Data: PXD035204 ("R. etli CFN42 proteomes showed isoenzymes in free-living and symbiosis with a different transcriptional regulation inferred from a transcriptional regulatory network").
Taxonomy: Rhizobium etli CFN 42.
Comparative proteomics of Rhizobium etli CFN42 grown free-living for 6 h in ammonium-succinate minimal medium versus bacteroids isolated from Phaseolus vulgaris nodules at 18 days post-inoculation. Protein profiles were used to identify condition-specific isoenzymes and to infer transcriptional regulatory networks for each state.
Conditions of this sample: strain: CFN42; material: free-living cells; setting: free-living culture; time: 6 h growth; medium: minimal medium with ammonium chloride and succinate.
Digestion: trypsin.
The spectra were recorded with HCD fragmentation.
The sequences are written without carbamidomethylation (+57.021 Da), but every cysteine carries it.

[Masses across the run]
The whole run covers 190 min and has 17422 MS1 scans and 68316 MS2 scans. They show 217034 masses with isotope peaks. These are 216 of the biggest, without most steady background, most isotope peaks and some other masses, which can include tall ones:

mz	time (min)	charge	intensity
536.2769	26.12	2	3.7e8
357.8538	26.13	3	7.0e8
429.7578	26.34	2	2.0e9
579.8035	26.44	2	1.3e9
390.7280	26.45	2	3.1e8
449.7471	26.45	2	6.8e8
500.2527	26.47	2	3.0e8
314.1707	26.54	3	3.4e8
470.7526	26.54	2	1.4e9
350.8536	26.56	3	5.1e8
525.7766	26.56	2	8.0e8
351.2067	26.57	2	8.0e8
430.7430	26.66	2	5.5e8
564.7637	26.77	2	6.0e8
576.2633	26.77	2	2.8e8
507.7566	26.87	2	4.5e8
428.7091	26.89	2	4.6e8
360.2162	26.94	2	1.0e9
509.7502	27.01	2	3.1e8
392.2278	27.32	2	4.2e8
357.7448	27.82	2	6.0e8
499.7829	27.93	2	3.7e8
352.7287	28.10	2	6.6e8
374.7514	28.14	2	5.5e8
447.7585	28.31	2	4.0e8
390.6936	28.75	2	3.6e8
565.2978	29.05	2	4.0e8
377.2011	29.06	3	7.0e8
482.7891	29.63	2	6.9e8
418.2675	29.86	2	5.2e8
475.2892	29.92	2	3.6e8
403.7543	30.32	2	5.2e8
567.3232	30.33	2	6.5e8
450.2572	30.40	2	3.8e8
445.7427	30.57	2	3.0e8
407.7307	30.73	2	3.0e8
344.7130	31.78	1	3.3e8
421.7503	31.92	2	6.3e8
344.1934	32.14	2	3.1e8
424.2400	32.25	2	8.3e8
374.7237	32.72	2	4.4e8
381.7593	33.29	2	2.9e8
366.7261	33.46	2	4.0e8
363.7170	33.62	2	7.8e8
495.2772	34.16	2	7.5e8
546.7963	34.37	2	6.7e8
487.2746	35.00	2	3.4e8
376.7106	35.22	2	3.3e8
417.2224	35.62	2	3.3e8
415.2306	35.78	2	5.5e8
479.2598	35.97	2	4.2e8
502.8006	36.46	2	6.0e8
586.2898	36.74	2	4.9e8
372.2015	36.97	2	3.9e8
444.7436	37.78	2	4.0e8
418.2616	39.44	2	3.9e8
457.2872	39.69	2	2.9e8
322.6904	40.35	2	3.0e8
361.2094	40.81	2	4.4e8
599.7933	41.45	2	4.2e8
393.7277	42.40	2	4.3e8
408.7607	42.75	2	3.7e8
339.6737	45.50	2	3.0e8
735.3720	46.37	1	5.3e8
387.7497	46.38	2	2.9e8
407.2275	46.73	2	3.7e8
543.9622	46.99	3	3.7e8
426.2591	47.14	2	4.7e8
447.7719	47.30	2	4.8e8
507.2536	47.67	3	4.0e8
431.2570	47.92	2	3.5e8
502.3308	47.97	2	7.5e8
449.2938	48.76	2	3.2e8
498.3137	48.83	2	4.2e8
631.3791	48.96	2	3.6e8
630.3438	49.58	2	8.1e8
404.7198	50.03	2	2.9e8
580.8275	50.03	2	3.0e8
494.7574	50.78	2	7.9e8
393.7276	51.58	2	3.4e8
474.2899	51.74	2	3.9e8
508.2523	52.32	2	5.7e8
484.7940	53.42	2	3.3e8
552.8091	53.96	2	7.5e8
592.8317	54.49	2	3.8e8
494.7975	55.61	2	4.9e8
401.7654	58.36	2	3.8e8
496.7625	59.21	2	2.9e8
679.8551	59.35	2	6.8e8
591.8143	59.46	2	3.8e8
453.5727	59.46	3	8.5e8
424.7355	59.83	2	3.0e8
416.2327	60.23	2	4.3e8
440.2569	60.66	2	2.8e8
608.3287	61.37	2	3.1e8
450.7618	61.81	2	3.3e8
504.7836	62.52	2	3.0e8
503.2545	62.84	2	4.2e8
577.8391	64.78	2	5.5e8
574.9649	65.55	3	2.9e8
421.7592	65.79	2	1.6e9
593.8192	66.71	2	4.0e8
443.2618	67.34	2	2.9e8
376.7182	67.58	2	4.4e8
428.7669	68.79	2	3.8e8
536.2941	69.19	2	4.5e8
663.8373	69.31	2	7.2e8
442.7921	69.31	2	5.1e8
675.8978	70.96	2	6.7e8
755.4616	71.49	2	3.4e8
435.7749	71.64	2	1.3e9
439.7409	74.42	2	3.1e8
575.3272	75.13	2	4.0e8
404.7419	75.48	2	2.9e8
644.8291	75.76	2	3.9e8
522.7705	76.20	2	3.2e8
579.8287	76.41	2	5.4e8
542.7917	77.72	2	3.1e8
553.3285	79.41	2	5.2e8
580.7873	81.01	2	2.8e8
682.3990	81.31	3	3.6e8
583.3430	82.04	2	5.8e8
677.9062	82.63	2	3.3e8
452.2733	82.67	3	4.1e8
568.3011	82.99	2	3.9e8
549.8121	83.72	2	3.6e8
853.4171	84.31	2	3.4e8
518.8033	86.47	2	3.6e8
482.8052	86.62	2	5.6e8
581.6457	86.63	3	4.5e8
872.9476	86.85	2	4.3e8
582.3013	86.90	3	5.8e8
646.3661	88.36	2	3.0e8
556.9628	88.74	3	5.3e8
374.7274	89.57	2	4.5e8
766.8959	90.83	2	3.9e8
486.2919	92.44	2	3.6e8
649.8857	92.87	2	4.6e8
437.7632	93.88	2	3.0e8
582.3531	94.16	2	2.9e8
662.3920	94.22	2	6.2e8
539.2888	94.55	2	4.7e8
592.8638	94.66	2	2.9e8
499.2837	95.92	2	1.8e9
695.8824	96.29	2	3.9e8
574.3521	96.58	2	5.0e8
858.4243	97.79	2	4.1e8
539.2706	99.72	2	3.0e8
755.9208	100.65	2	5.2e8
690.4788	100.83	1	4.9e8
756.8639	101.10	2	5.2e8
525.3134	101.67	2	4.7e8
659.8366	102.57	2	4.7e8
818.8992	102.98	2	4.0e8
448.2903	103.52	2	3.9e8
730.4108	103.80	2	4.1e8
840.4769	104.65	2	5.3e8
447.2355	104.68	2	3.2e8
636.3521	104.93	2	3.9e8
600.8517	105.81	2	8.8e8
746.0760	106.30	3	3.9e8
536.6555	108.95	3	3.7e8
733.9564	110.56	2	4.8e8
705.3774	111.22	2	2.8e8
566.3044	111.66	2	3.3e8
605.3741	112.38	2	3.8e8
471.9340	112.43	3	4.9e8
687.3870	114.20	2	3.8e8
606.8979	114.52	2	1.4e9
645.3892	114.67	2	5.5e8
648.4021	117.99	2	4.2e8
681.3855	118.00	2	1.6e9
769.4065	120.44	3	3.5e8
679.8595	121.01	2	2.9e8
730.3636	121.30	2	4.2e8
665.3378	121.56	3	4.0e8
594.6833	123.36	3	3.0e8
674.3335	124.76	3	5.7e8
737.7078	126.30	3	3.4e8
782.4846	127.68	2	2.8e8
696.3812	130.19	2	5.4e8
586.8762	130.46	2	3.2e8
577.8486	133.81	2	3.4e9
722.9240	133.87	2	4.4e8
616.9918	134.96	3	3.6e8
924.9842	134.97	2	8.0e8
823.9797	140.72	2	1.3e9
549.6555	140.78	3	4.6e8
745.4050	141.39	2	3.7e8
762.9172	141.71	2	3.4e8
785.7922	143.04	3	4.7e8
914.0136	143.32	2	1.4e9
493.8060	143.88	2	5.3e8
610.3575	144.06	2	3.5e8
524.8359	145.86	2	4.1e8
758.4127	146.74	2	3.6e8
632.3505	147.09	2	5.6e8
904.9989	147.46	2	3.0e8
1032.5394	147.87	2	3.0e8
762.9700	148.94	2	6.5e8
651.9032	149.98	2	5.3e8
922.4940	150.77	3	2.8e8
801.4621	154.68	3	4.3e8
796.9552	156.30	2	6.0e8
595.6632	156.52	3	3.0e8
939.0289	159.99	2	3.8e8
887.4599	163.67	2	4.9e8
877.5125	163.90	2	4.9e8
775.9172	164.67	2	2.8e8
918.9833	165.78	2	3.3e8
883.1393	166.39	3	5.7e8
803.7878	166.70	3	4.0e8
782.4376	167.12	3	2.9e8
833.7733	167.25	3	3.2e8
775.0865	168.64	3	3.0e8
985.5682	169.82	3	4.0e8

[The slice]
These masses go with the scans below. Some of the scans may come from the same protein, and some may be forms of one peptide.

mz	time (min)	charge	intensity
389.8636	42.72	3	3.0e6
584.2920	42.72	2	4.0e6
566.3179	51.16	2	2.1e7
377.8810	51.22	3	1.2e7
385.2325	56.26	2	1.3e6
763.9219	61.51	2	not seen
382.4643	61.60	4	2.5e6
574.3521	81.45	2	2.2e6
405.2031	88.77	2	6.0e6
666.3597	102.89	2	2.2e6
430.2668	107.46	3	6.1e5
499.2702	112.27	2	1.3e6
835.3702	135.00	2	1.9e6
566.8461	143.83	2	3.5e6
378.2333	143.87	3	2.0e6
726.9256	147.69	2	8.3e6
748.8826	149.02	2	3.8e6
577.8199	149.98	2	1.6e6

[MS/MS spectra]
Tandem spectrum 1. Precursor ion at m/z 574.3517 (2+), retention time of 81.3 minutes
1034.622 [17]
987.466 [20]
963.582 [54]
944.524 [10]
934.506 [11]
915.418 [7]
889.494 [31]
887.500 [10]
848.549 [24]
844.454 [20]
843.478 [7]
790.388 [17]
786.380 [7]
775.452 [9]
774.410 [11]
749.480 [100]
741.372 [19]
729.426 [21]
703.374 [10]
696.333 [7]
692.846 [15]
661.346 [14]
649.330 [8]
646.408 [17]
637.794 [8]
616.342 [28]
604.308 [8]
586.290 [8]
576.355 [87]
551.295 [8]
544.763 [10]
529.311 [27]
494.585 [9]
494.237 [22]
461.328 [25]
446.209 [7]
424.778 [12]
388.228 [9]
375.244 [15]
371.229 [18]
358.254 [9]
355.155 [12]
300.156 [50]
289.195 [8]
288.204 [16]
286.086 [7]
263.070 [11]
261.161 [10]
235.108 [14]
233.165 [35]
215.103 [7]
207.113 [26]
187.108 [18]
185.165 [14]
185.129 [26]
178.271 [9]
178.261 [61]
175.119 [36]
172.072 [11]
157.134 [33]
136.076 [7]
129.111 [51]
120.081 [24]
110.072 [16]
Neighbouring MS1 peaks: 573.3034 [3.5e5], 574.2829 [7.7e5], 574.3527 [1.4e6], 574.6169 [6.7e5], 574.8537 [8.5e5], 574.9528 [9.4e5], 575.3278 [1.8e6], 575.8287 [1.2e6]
Peptide matches: unknown

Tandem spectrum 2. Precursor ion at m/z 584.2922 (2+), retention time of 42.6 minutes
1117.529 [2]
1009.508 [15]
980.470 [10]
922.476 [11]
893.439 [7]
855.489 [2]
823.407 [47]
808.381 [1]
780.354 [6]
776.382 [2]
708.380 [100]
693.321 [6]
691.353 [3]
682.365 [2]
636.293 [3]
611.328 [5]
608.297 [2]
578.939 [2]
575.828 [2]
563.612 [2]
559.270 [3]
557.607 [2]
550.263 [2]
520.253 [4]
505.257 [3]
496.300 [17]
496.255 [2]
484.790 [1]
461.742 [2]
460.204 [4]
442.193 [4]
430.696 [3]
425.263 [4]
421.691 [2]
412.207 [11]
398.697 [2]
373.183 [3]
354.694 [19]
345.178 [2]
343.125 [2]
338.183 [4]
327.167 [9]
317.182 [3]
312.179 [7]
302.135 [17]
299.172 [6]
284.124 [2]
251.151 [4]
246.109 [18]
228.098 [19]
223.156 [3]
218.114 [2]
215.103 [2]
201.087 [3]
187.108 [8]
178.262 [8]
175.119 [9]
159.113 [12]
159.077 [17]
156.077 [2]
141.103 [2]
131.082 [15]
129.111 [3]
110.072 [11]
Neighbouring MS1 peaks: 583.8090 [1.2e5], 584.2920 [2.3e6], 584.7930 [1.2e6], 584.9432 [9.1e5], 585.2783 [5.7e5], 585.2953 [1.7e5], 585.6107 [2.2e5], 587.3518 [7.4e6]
Peptide matches:
- SASVDPDAIHR | confident
Protein: RNA polymerase sigma factor protein (Sigma-24) (rpoE3, Q2K5Q4)
Explained peaks:
imm(H) 110.072
a2 131.082
b2 159.077
internal SV-CO 159.113
y1 175.119
internal SV 187.108
internal VD 215.103
a3 218.114
b3-H2O 228.098
b3 246.109
internal PDA 284.124
internal SVD 302.135
y2 312.179
a4 317.182
b4-H2O 327.167
b4 345.178
y6++ 354.694
y7++ 412.207
y3 425.263
b5-H2O 442.193
b5 460.204
y8++ 461.742
y9-H2O++ 496.255
y4 496.300
y9++ 505.257
y5 611.328
y6-NH3 691.353
y6 708.380
y7 823.407
y8 922.476
y9 1009.508
Likely co-fragmented peptide: HLM[Oxidation]THHSLSPEEYR/3 at m/z 584.94, with b2 251.151, y2 338.183, b5 636.293, y5 693.321, y6 780.354, y7 893.439, y8 980.470, y9 1117.529

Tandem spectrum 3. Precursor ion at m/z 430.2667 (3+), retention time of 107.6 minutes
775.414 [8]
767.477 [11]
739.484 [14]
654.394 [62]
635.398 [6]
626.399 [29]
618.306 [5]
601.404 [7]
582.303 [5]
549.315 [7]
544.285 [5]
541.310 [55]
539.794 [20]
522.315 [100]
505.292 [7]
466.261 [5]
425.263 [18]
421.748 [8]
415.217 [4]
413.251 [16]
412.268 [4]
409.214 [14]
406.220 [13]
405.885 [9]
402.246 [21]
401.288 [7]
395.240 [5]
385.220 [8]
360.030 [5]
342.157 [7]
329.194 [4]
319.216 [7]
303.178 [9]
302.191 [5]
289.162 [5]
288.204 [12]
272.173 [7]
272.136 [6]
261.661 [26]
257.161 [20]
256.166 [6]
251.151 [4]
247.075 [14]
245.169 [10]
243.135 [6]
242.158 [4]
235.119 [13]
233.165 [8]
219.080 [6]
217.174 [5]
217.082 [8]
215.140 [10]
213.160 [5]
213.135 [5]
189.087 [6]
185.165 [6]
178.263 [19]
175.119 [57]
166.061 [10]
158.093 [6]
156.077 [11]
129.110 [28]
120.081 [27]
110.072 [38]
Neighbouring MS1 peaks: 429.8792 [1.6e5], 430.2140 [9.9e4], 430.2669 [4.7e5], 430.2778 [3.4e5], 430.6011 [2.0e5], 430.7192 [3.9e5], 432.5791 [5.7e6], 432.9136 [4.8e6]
Peptide matches:
- RDLVGLLPHLR | confident
Protein: RNA polymerase sigma factor protein (Sigma-24) (rpoE3, Q2K5Q4)
Explained peaks:
imm(H) 110.072
y1-NH3 158.093
y1 175.119
internal LV-CO 185.165
y3++ 213.135
internal LV 213.160
internal PH 235.119
internal HL 251.151
y4++ 261.661
b2 272.136
y2 288.204
b3 385.220
y3 425.263
y4-NH3 505.292
y4 522.315
b5 541.310
a6 626.399
y5 635.398
b6 654.394
a7 739.484
b7 767.477

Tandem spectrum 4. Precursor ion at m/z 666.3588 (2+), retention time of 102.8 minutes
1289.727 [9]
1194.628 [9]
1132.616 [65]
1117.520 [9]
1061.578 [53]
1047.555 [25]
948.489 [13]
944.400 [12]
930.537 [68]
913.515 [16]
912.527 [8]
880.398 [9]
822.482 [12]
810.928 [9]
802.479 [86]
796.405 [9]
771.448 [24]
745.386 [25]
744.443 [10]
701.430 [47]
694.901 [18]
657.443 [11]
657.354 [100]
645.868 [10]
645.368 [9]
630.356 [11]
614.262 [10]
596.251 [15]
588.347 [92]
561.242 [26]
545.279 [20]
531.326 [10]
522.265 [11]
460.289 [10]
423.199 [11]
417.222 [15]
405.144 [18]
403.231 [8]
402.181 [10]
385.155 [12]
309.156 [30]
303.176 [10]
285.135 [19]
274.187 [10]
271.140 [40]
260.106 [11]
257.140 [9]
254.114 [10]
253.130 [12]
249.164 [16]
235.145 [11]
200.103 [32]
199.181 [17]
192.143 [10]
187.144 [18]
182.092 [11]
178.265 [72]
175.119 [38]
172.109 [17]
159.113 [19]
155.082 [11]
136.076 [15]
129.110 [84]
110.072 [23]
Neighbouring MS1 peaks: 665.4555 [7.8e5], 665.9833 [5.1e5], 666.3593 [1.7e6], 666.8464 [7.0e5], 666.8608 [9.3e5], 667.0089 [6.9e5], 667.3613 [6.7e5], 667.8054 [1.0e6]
Peptide matches:
- QAAMQTIGAALTR | confident
Protein: Medium/long-chain acyl-CoA thioesterase YigI (RHE_CH00299, Q2KDG5)
Explained peaks:
a2 172.109
y1 175.119
b2-H2O 182.092
b2 200.103
b3-H2O 253.130
b3-NH3 254.114
internal MQ 260.106
b3 271.140
b4-NH3 385.155
b4 402.181
y4 460.289
y5 531.326
y6 588.347
b6-NH3 614.262
precursor-H2O++ 657.354
y7 701.430
y8 802.479
y9-H2O 912.527
y9-NH3 913.515
y9 930.537
y10 1061.578
y11 1132.616

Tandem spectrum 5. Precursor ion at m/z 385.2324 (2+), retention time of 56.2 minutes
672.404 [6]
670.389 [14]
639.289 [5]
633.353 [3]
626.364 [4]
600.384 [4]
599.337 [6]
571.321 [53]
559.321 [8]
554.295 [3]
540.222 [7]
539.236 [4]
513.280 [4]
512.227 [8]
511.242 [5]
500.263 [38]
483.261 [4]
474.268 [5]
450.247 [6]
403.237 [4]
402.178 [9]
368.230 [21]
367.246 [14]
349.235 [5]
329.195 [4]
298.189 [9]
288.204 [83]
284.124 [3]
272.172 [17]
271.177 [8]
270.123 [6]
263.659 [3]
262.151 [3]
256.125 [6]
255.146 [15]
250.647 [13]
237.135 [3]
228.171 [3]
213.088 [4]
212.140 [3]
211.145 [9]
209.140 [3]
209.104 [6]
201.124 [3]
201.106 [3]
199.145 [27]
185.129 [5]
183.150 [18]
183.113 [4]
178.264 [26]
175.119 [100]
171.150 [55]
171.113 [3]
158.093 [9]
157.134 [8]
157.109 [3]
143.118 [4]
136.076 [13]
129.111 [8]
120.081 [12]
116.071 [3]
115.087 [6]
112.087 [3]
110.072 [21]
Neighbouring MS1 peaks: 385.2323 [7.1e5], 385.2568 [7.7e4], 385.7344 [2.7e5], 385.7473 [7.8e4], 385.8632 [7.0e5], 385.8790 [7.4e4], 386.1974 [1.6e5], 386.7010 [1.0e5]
Peptide matches:
- VVAPDLR | confident
Protein: Nitrate reductase protein (RHE_CH03110, Q2K5L0)
Explained peaks:
imm(R-NH3) 112.087
internal VA-CO 143.118
y1-H2O 157.109
y1-NH3 158.093
internal VA 171.113
a2 171.150
y1 175.119
b2 199.145
internal PD 213.088
y4++ 250.647
y2-NH3 271.177
internal APD 284.124
y2 288.204
y4-NH3 483.261
y5-NH3 554.295
y5 571.321
y6 670.389

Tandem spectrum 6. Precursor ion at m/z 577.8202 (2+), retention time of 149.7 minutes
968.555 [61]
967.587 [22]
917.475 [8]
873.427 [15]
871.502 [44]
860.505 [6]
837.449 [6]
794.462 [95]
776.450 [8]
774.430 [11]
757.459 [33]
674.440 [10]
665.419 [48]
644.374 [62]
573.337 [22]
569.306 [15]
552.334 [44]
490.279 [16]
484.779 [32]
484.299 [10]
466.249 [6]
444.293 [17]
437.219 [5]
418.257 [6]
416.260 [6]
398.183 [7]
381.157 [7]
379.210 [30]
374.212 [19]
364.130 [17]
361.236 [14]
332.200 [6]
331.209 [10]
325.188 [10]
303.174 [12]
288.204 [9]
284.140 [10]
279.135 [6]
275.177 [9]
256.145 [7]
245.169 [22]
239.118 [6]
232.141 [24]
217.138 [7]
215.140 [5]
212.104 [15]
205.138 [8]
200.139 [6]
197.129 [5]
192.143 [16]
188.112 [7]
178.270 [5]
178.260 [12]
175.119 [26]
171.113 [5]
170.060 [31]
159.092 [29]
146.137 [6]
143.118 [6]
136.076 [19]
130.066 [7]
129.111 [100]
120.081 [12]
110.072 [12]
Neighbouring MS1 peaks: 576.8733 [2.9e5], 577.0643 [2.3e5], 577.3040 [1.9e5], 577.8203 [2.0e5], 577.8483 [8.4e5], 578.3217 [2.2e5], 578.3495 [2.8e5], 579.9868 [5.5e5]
Peptide matches:
- WPNIAEIVGR | confident
Protein: Probable maleylpyruvate isomerase protein (RHE_CH02410, Q2K7J8)
Explained peaks:
imm(W) 159.092
y1 175.119
y2 232.141
a2 256.145
b2 284.140
internal PNI 325.188
y3 331.209
b3-NH3 381.157
b3 398.183
y4 444.293
y9++ 484.779
precursor-NH3++ 569.306
y5 573.337
y6 644.374
y7 757.459
y8 871.502
y9 968.555

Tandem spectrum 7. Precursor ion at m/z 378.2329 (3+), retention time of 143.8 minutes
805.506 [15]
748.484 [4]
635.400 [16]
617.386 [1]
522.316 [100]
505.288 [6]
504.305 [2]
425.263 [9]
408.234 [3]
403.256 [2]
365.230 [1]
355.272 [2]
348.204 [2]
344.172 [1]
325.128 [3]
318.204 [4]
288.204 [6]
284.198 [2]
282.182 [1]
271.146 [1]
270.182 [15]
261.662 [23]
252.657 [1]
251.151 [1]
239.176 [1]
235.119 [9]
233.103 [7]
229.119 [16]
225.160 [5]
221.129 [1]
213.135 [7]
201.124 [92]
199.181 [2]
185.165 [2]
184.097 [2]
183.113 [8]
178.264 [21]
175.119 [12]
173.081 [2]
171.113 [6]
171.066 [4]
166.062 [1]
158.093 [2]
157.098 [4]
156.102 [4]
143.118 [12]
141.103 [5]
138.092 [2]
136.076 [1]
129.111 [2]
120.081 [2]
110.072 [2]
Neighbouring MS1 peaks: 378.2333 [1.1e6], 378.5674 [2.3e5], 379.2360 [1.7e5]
Relative to scan 3, the neutral mass is about 156.10 Da lighter. The peaks in common include that scan's y1, y2, y3, y3++, y4, y4++ and y5. Shifted by that mass: scan 3's b3 to 229.119 (b2 here).
Peptide matches:
- DLVGLLPHLR | confident
Protein: RNA polymerase sigma factor protein (Sigma-24) (rpoE3, Q2K5Q4)
Explained peaks:
imm(H) 110.072
internal GL-CO 143.118
internal VG 157.098
y1-NH3 158.093
internal GL 171.113
y1 175.119
a2 201.124
y3++ 213.135
b2 229.119
internal PH 235.119
internal HL 251.151
y4++ 261.662
internal LVG 270.182
internal GLL 284.198
y2 288.204
y5++ 318.204
internal LPH 348.204
y7++ 403.256
y3-NH3 408.234
y3 425.263
y4-H2O 504.305
y4-NH3 505.288
y4 522.316
y5 635.400
y6 748.484
y7 805.506

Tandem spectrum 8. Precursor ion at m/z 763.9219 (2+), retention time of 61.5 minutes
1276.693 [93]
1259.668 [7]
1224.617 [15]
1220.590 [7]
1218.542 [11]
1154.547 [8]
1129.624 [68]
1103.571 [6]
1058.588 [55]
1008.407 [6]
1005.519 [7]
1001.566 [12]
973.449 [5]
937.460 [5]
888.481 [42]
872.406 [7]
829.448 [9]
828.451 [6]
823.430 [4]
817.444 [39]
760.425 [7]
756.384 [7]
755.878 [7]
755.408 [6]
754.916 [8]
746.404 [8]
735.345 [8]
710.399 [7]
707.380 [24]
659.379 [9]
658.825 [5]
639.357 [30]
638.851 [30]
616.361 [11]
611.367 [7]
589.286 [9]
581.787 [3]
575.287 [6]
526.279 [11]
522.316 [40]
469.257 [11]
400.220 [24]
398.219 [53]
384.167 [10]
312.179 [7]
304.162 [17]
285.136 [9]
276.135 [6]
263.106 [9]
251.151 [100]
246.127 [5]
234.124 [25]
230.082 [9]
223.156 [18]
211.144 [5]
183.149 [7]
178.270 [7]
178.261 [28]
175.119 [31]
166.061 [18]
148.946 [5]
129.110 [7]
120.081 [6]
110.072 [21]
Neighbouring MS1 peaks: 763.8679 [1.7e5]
Peptide matches:
- LHFAGLAGTHPIHR | confident
Protein: RNA polymerase sigma factor protein (Sigma-24) (rpoE3, Q2K5Q4)
Explained peaks:
imm(H) 110.072
imm(F) 120.081
y1 175.119
internal PI-CO 183.149
internal PI 211.144
a2 223.156
b2 251.151
internal FAG 276.135
internal HF 285.136
y2 312.179
b3 398.219
y7-H2O++ 400.220
b4 469.257
y4 522.316
b5 526.279
a6 611.367
y12++ 638.851
b6 639.357
y5 659.379
y13++ 707.380
b7 710.399
precursor-H2O++ 754.916
precursor-NH3++ 755.408
y6 760.425
y7 817.444
y8 888.481
y9 1001.566
b10 1005.519
y10 1058.588
y11 1129.624
y12-NH3 1259.668
y12 1276.693

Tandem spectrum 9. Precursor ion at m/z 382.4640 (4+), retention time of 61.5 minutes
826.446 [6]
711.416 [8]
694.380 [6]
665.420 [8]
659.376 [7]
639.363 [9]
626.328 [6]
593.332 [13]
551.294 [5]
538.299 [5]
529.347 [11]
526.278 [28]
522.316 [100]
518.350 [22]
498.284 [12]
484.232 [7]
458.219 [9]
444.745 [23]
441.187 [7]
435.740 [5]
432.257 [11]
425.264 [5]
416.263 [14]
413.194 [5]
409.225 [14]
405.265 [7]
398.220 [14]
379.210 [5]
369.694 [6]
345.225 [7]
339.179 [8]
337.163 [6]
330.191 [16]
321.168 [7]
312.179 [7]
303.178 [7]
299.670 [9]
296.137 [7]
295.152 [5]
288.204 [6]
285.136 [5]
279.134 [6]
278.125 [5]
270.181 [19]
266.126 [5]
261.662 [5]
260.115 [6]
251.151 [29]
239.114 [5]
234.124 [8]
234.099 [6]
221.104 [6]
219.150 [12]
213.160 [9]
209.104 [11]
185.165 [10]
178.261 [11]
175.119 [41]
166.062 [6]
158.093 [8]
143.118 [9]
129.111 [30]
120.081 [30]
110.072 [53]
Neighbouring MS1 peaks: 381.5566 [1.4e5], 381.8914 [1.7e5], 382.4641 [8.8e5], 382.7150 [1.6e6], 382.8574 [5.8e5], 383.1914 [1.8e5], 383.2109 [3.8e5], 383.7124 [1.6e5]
The same neutral mass as scan 8, at another charge and at about the same time. Shared peaks include that scan's b2, b3, b5, b6, y1, y2, y4 and y5.
Peptide matches:
- LHFAGLAGTHPIHR | confident
Protein: RNA polymerase sigma factor protein (Sigma-24) (rpoE3, Q2K5Q4)
Explained peaks:
imm(H) 110.072
imm(F) 120.081
y1-NH3 158.093
y1 175.119
internal TH-H2O 221.104
internal TH 239.114
b2 251.151
y4++ 261.662
internal GTH-H2O 278.125
internal HF 285.136
y2-NH3 295.152
internal GTH 296.137
y2 312.179
y5++ 330.191
b3 398.220
y7++ 409.225
internal HFAG 413.194
y3 425.264
y8-H2O++ 435.740
y8++ 444.745
a5 498.284
y4 522.316
b5 526.278
b6 639.363
y5 659.376

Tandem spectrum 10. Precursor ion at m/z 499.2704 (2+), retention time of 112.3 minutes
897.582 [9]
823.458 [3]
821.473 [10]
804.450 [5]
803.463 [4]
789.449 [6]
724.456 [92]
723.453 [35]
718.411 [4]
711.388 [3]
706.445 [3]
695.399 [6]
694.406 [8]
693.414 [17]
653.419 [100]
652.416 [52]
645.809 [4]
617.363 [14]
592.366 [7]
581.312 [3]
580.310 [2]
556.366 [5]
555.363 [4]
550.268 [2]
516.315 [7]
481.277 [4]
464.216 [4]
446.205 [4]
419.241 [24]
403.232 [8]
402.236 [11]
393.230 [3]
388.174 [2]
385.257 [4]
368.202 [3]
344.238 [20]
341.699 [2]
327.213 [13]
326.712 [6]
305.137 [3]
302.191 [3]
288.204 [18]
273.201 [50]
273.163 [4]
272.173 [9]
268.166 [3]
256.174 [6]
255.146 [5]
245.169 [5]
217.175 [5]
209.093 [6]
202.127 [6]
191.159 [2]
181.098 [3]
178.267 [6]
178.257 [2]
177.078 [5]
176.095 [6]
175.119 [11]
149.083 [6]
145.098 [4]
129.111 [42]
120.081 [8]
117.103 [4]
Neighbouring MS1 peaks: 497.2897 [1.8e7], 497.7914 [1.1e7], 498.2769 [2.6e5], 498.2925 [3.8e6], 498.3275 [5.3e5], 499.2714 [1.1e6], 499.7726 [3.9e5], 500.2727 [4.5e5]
Peptide matches:
- [Gln->pyro-Glu]-QPATTIDLR | probable
Protein: RNA polymerase sigma factor protein (Sigma-24) (rpoE3, Q2K5Q4)
Explained peaks:
y1 175.119
a2 181.098
b2 209.093
y2 288.204
y3 403.232
b5-H2O 464.216
y4 516.315
y5 617.363
y6 718.411
y7 789.449

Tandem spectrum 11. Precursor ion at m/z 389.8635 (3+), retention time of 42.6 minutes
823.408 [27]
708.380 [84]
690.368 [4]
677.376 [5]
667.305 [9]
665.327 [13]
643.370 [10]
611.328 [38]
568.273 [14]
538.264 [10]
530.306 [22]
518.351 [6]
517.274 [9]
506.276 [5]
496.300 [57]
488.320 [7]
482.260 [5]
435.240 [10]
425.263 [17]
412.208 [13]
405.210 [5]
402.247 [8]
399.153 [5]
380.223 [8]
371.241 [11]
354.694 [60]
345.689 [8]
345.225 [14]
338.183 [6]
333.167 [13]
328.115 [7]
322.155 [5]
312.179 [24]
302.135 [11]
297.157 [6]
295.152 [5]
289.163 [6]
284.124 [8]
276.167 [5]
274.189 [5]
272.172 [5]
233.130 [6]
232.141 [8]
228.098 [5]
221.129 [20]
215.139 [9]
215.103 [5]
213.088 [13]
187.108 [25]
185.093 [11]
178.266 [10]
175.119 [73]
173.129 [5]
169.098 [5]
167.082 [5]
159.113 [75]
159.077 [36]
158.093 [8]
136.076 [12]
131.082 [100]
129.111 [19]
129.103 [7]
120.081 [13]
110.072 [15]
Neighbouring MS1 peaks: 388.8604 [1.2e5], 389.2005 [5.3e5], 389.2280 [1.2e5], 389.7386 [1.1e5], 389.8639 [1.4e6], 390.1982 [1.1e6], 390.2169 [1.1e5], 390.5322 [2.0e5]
The same neutral mass as scan 2, in a different charge state and at about the same time. The peaks in common include that scan's y2, y3, y4, y5, y6, y6++, y7 and y7++.
Peptide matches:
- SASVDPDAIHR | confident
Protein: RNA polymerase sigma factor protein (Sigma-24) (rpoE3, Q2K5Q4)
Explained peaks:
imm(H) 110.072
a2 131.082
y1-NH3 158.093
b2 159.077
internal SV-CO 159.113
internal SV-H2O 169.098
y1 175.119
internal DP-CO 185.093
internal SV 187.108
internal DP 213.088
internal VD 215.103
b3-H2O 228.098
internal PDA 284.124
y2-NH3 295.152
internal SVD 302.135
y2 312.179
internal DPD 328.115
y6-H2O++ 345.689
y6++ 354.694
internal DPDA 399.153
y7++ 412.208
y3 425.263
y4 496.300
y5 611.328
y6-H2O 690.368
y6 708.380
y7 823.408

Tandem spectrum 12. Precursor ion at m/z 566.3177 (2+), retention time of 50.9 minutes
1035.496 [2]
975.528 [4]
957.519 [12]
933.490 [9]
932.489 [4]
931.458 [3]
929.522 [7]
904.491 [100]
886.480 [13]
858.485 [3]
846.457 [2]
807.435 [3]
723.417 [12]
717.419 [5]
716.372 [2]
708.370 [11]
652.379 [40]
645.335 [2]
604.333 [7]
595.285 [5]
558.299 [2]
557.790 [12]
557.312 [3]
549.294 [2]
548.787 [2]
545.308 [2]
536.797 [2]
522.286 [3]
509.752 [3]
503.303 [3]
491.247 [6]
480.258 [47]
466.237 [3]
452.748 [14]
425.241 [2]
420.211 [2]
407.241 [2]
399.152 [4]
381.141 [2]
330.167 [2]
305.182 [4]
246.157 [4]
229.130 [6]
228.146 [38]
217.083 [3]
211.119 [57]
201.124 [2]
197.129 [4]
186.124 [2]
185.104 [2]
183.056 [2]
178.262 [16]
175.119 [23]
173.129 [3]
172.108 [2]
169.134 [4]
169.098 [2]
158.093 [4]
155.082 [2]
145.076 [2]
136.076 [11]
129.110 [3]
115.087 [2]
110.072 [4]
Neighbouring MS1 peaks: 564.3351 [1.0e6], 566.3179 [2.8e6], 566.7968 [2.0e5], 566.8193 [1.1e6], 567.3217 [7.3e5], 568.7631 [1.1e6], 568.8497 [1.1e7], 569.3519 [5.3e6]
Peptide matches:
- ARPVIDAYAR | confident
Protein: Probable 3-hydroxyisobutyrate dehydrogenase protein (RHE_CH02433, Q2K7H5)
Explained peaks:
imm(Y) 136.076
y1-NH3 158.093
internal PV-CO 169.134
y1 175.119
internal PV 197.129
b2-NH3 211.119
b2 228.146
y2-NH3 229.130
y2 246.157
b4-NH3 407.241
internal PVID 425.241
y8++ 452.748
y4 480.258
y9-NH3++ 522.286
precursor-H2O++ 557.312
y5 595.285
b6 652.379
y6 708.370
b7 723.417
y7 807.435
a8 858.485
b8 886.480
y8 904.491
a9 929.522
b9 957.519

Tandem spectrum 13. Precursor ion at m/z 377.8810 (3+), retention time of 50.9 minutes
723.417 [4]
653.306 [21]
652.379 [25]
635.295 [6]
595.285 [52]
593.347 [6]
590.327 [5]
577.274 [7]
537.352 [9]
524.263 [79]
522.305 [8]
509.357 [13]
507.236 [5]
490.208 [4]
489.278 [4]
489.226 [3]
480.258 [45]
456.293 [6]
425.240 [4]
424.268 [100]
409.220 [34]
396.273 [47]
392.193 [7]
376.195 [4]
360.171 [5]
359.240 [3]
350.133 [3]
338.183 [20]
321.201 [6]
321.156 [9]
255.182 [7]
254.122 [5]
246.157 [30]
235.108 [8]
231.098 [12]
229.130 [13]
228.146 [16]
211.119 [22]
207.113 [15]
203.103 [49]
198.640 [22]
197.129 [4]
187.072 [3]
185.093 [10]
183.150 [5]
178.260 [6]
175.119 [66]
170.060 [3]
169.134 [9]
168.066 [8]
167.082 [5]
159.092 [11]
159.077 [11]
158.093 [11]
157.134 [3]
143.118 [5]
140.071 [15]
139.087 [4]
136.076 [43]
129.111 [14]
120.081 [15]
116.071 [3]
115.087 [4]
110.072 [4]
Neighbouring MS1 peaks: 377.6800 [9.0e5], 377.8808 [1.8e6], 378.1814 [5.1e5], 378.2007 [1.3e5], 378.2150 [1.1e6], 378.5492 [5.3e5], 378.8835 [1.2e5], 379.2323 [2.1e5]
Same neutral mass as scan 12, at another charge and at about the same time. Recurring here: scan 12's b2, b6, b7, y1, y2, y4 and y5.
Peptide matches:
- ARPVIDAYAR | confident
Protein: Probable 3-hydroxyisobutyrate dehydrogenase protein (RHE_CH02433, Q2K7H5)
Explained peaks:
imm(Y) 136.076
y1-NH3 158.093
internal DA-CO 159.077
internal PV-CO 169.134
y1 175.119
internal DA 187.072
internal PV 197.129
internal AY-CO 207.113
b2-NH3 211.119
b2 228.146
y2-NH3 229.130
internal AY 235.108
y2 246.157
internal DAY 350.133
y3-NH3 392.193
a4 396.273
y3 409.220
b4 424.268
internal PVID 425.240
y4 480.258
a5 509.357
b5 537.352
y5-H2O 577.274
y5 595.285
b6 652.379
b7 723.417

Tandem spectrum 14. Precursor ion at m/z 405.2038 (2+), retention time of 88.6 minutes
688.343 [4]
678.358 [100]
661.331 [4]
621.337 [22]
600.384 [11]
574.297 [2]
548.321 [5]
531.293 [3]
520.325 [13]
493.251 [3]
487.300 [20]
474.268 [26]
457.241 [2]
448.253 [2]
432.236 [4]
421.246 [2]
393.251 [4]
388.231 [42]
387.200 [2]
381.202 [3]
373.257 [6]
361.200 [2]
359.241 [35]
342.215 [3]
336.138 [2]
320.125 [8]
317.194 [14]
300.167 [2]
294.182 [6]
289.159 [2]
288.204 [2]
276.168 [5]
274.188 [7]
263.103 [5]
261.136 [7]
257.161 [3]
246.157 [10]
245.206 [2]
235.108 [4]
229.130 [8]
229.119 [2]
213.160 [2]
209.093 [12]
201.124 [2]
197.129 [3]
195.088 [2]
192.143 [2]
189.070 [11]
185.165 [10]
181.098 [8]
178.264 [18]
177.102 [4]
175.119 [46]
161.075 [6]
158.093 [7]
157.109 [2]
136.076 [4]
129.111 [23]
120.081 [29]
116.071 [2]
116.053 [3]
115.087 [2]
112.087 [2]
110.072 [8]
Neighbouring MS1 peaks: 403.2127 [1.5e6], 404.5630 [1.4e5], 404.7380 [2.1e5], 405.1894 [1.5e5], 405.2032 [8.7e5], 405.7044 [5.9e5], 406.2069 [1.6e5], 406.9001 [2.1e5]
Peptide matches:
- MGFDLAR | confident
Protein: Probable maleylpyruvate isomerase protein (RHE_CH02410, Q2K7J8)
Explained peaks:
imm(R-NH3) 112.087
imm(F) 120.081
y1-H2O 157.109
y1-NH3 158.093
a2 161.075
y1 175.119
b2 189.070
internal DL-CO 201.124
internal DL 229.119
y2-NH3 229.130
internal FD-CO 235.108
y2 246.157
internal FD 263.103
internal GFD 320.125
b3 336.138
y3-NH3 342.215
y3 359.241
y4-NH3 457.241
y4 474.268
y5 621.337
y6-NH3 661.331
y6 678.358

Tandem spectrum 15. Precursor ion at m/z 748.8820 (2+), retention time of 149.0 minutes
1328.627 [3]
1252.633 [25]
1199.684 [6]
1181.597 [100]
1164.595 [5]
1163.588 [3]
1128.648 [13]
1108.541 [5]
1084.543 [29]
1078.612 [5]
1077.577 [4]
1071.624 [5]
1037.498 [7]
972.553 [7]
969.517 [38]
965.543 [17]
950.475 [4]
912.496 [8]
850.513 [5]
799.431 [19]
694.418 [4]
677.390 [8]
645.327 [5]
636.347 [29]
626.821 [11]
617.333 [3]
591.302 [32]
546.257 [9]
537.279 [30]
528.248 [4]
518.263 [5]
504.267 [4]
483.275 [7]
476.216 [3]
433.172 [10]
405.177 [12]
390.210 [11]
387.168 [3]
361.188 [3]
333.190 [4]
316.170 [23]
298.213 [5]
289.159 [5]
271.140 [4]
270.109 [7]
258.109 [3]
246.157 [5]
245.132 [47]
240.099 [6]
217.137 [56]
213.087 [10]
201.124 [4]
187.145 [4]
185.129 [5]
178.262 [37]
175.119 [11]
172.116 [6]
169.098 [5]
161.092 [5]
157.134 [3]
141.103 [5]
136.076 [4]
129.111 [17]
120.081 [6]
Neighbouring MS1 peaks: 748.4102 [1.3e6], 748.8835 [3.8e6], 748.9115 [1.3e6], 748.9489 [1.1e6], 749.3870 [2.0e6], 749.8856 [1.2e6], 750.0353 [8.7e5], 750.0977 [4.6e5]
Peptide matches:
- MLAPDGYLVFGSAR | confident
Protein: Nodulation protein S (RHE_PD00280, Q8KLG2)
Explained peaks:
imm(F) 120.081
imm(Y) 136.076
internal AP-CO 141.103
internal LA-CO 157.134
internal AP 169.098
y1 175.119
internal LA 185.129
internal PD 213.087
a2 217.137
b2 245.132
y2 246.157
internal PDG 270.109
b3 316.170
y3 333.190
y4 390.210
internal PDGY 433.172
b5 528.248
y5 537.279
internal PDGYL 546.257
y11++ 591.302
y12++ 626.821
y6 636.347
internal PDGYLV 645.327
y8 912.496
y9 969.517
y10 1084.543
y11-H2O 1163.588
y11-H2O isotope 1164.595
y11 1181.597
y12 1252.633

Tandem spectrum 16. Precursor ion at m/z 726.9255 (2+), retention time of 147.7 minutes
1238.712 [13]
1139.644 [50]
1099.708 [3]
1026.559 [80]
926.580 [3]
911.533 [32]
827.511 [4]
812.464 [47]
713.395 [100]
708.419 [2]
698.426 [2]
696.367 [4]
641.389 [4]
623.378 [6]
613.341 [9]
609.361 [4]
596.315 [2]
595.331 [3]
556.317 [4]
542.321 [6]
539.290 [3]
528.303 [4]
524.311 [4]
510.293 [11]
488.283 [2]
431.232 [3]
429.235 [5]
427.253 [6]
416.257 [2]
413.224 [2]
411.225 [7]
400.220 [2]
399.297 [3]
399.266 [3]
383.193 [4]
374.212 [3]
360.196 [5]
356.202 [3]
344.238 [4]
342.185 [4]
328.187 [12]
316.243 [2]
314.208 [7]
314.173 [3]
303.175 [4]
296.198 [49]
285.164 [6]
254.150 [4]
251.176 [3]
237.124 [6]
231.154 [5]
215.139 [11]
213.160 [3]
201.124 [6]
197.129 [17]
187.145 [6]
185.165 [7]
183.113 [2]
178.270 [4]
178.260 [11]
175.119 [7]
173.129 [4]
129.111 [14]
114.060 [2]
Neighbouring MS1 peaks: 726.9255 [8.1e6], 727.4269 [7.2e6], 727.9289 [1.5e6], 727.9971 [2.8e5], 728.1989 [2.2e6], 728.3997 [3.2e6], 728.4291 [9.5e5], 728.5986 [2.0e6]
Peptide matches:
- LTVIDVVPQAIER | confident
Protein: Nodulation protein S (RHE_PD00280, Q8KLG2)
Explained peaks:
internal TV-CO 173.129
y1 175.119
internal TV-H2O 183.113
internal VI-CO 185.165
a2 187.145
b2-H2O 197.129
internal TV 201.124
internal VI 213.160
b2 215.139
b3-H2O 296.198
internal DVV 314.173
b3 314.208
internal VID 328.187
y3-NH3 400.220
internal DVVP 411.225
internal VIDV 427.253
internal TVID 429.235
y4 488.283
b5-H2O 524.311
b5 542.321
b6-H2O 623.378
b6 641.389
y6-NH3 696.367
y6 713.395
y7 812.464
y8 911.533
y9 1026.559
y10 1139.644
y11 1238.712

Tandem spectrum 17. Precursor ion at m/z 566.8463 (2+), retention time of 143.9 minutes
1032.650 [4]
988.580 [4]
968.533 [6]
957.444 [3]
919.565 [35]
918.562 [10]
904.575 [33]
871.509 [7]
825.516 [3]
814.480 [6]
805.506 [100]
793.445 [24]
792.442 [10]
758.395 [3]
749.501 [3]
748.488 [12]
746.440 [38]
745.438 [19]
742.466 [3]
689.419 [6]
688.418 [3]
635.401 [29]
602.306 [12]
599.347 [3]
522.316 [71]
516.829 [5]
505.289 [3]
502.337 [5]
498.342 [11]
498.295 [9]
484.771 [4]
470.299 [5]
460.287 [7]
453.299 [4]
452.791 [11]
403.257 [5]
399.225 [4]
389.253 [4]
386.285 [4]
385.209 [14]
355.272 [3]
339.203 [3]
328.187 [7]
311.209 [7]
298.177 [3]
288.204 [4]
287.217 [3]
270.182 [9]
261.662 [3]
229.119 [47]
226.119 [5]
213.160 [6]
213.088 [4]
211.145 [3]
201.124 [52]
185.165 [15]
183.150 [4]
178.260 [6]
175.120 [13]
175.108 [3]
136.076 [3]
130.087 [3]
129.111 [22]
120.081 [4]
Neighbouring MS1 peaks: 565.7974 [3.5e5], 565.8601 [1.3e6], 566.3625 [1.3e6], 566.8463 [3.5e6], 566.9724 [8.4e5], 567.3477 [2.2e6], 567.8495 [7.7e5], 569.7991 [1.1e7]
Same neutral mass as scan 7, at another charge and at about the same time. Shared peaks include scan 7's b2, y1, y2, y4, y5, y6, y7 and y7++.
Peptide matches:
- DLVGLLPHLR | confident
Protein: RNA polymerase sigma factor protein (Sigma-24) (rpoE3, Q2K5Q4)
Explained peaks:
y1 175.120
internal LP-CO 183.150
internal LV-CO 185.165
a2 201.124
internal LP 211.145
internal LV 213.160
b2 229.119
internal LVG 270.182
y2 288.204
b3 328.187
b4 385.209
y7++ 403.257
y8++ 452.791
a5 470.299
b5 498.295
y4-NH3 505.289
y4 522.316
y5 635.401
y6 748.488
y7 805.506
y8 904.575

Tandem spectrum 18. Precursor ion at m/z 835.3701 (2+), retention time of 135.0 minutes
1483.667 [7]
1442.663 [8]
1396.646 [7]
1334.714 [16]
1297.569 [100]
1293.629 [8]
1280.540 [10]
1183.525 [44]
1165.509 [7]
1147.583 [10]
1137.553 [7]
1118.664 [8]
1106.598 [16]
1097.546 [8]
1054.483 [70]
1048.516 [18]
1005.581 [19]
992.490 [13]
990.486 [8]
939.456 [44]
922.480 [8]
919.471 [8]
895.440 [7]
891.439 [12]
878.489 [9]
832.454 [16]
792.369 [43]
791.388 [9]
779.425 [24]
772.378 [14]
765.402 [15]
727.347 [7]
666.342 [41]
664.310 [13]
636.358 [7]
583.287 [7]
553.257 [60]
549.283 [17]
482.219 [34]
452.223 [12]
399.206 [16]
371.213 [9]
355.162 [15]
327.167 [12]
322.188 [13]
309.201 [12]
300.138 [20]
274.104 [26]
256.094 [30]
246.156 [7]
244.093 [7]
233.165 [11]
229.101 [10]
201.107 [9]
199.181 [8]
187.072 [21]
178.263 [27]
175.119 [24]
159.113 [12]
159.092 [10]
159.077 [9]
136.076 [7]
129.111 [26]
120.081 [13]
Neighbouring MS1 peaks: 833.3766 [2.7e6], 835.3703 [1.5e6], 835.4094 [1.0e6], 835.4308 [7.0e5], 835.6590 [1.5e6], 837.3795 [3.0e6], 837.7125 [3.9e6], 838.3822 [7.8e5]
Peptide matches:
- GESVNEDCLLACFR | confident
Protein: Nodulation protein S (RHE_PD00280, Q8KLG2)
Explained peaks:
imm(F) 120.081
a2 159.077
y1 175.119
b2 187.072
internal NE 244.093
b3-H2O 256.094
b3 274.104
y2 322.188
b4-H2O 355.162
y3 482.219
y4 553.257
y5 666.342
y6 779.425
y7 939.456
y8 1054.483
y9-H2O 1165.509
y9 1183.525
y10-NH3 1280.540
y10 1297.569
y11 1396.646
y12 1483.667

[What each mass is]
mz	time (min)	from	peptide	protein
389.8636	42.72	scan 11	SASVDPDAIHR	rpoE3
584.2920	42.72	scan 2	SASVDPDAIHR	rpoE3
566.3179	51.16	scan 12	ARPVIDAYAR	Probable 3-hydroxyisobutyrate dehydrogenase protein (Q2K7H5)
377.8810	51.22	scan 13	ARPVIDAYAR	Probable 3-hydroxyisobutyrate dehydrogenase protein (Q2K7H5)
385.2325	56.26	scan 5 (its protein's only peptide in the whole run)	VVAPDLR	Nitrate reductase protein (Q2K5L0) (rests on one peptide)
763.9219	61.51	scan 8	LHFAGLAGTHPIHR	rpoE3
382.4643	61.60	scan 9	LHFAGLAGTHPIHR	rpoE3
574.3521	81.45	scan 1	unknown	-
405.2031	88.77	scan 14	MGFDLAR	Probable maleylpyruvate isomerase protein (Q2K7J8)
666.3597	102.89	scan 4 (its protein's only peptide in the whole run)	QAAMQTIGAALTR	Medium/long-chain acyl-CoA thioesterase YigI (Q2KDG5) (rests on one peptide)
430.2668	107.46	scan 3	RDLVGLLPHLR	rpoE3
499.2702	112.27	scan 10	[Gln->pyro-Glu]-QPATTIDLR	rpoE3
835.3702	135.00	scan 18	GESVNEDCLLACFR	Nodulation protein S (Q8KLG2)
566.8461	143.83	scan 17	DLVGLLPHLR	rpoE3
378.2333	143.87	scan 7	DLVGLLPHLR	rpoE3
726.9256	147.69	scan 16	LTVIDVVPQAIER	Nodulation protein S (Q8KLG2)
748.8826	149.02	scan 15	MLAPDGYLVFGSAR	Nodulation protein S (Q8KLG2)
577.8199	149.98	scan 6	WPNIAEIVGR	Probable maleylpyruvate isomerase protein (Q2K7J8)

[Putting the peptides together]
- Scans 2, 3, 7, 8, 9, 10, 11 and 17: 5 peptides of RNA polymerase sigma factor protein (Sigma-24) (rpoE3, Q2K5Q4). These scans cover residues 3-22, 99-109 and 155-168 of its 169 residues.
- Scans 6 and 14: 2 peptides of Probable maleylpyruvate isomerase protein (RHE_CH02410, Q2K7J8). These scans cover residues 179-195 of its 211 residues.
- Scans 15, 16 and 18: 3 peptides of Nodulation protein S (RHE_PD00280, Q8KLG2). These scans cover residues 72-84, 139-152 and 186-199 of its 205 residues.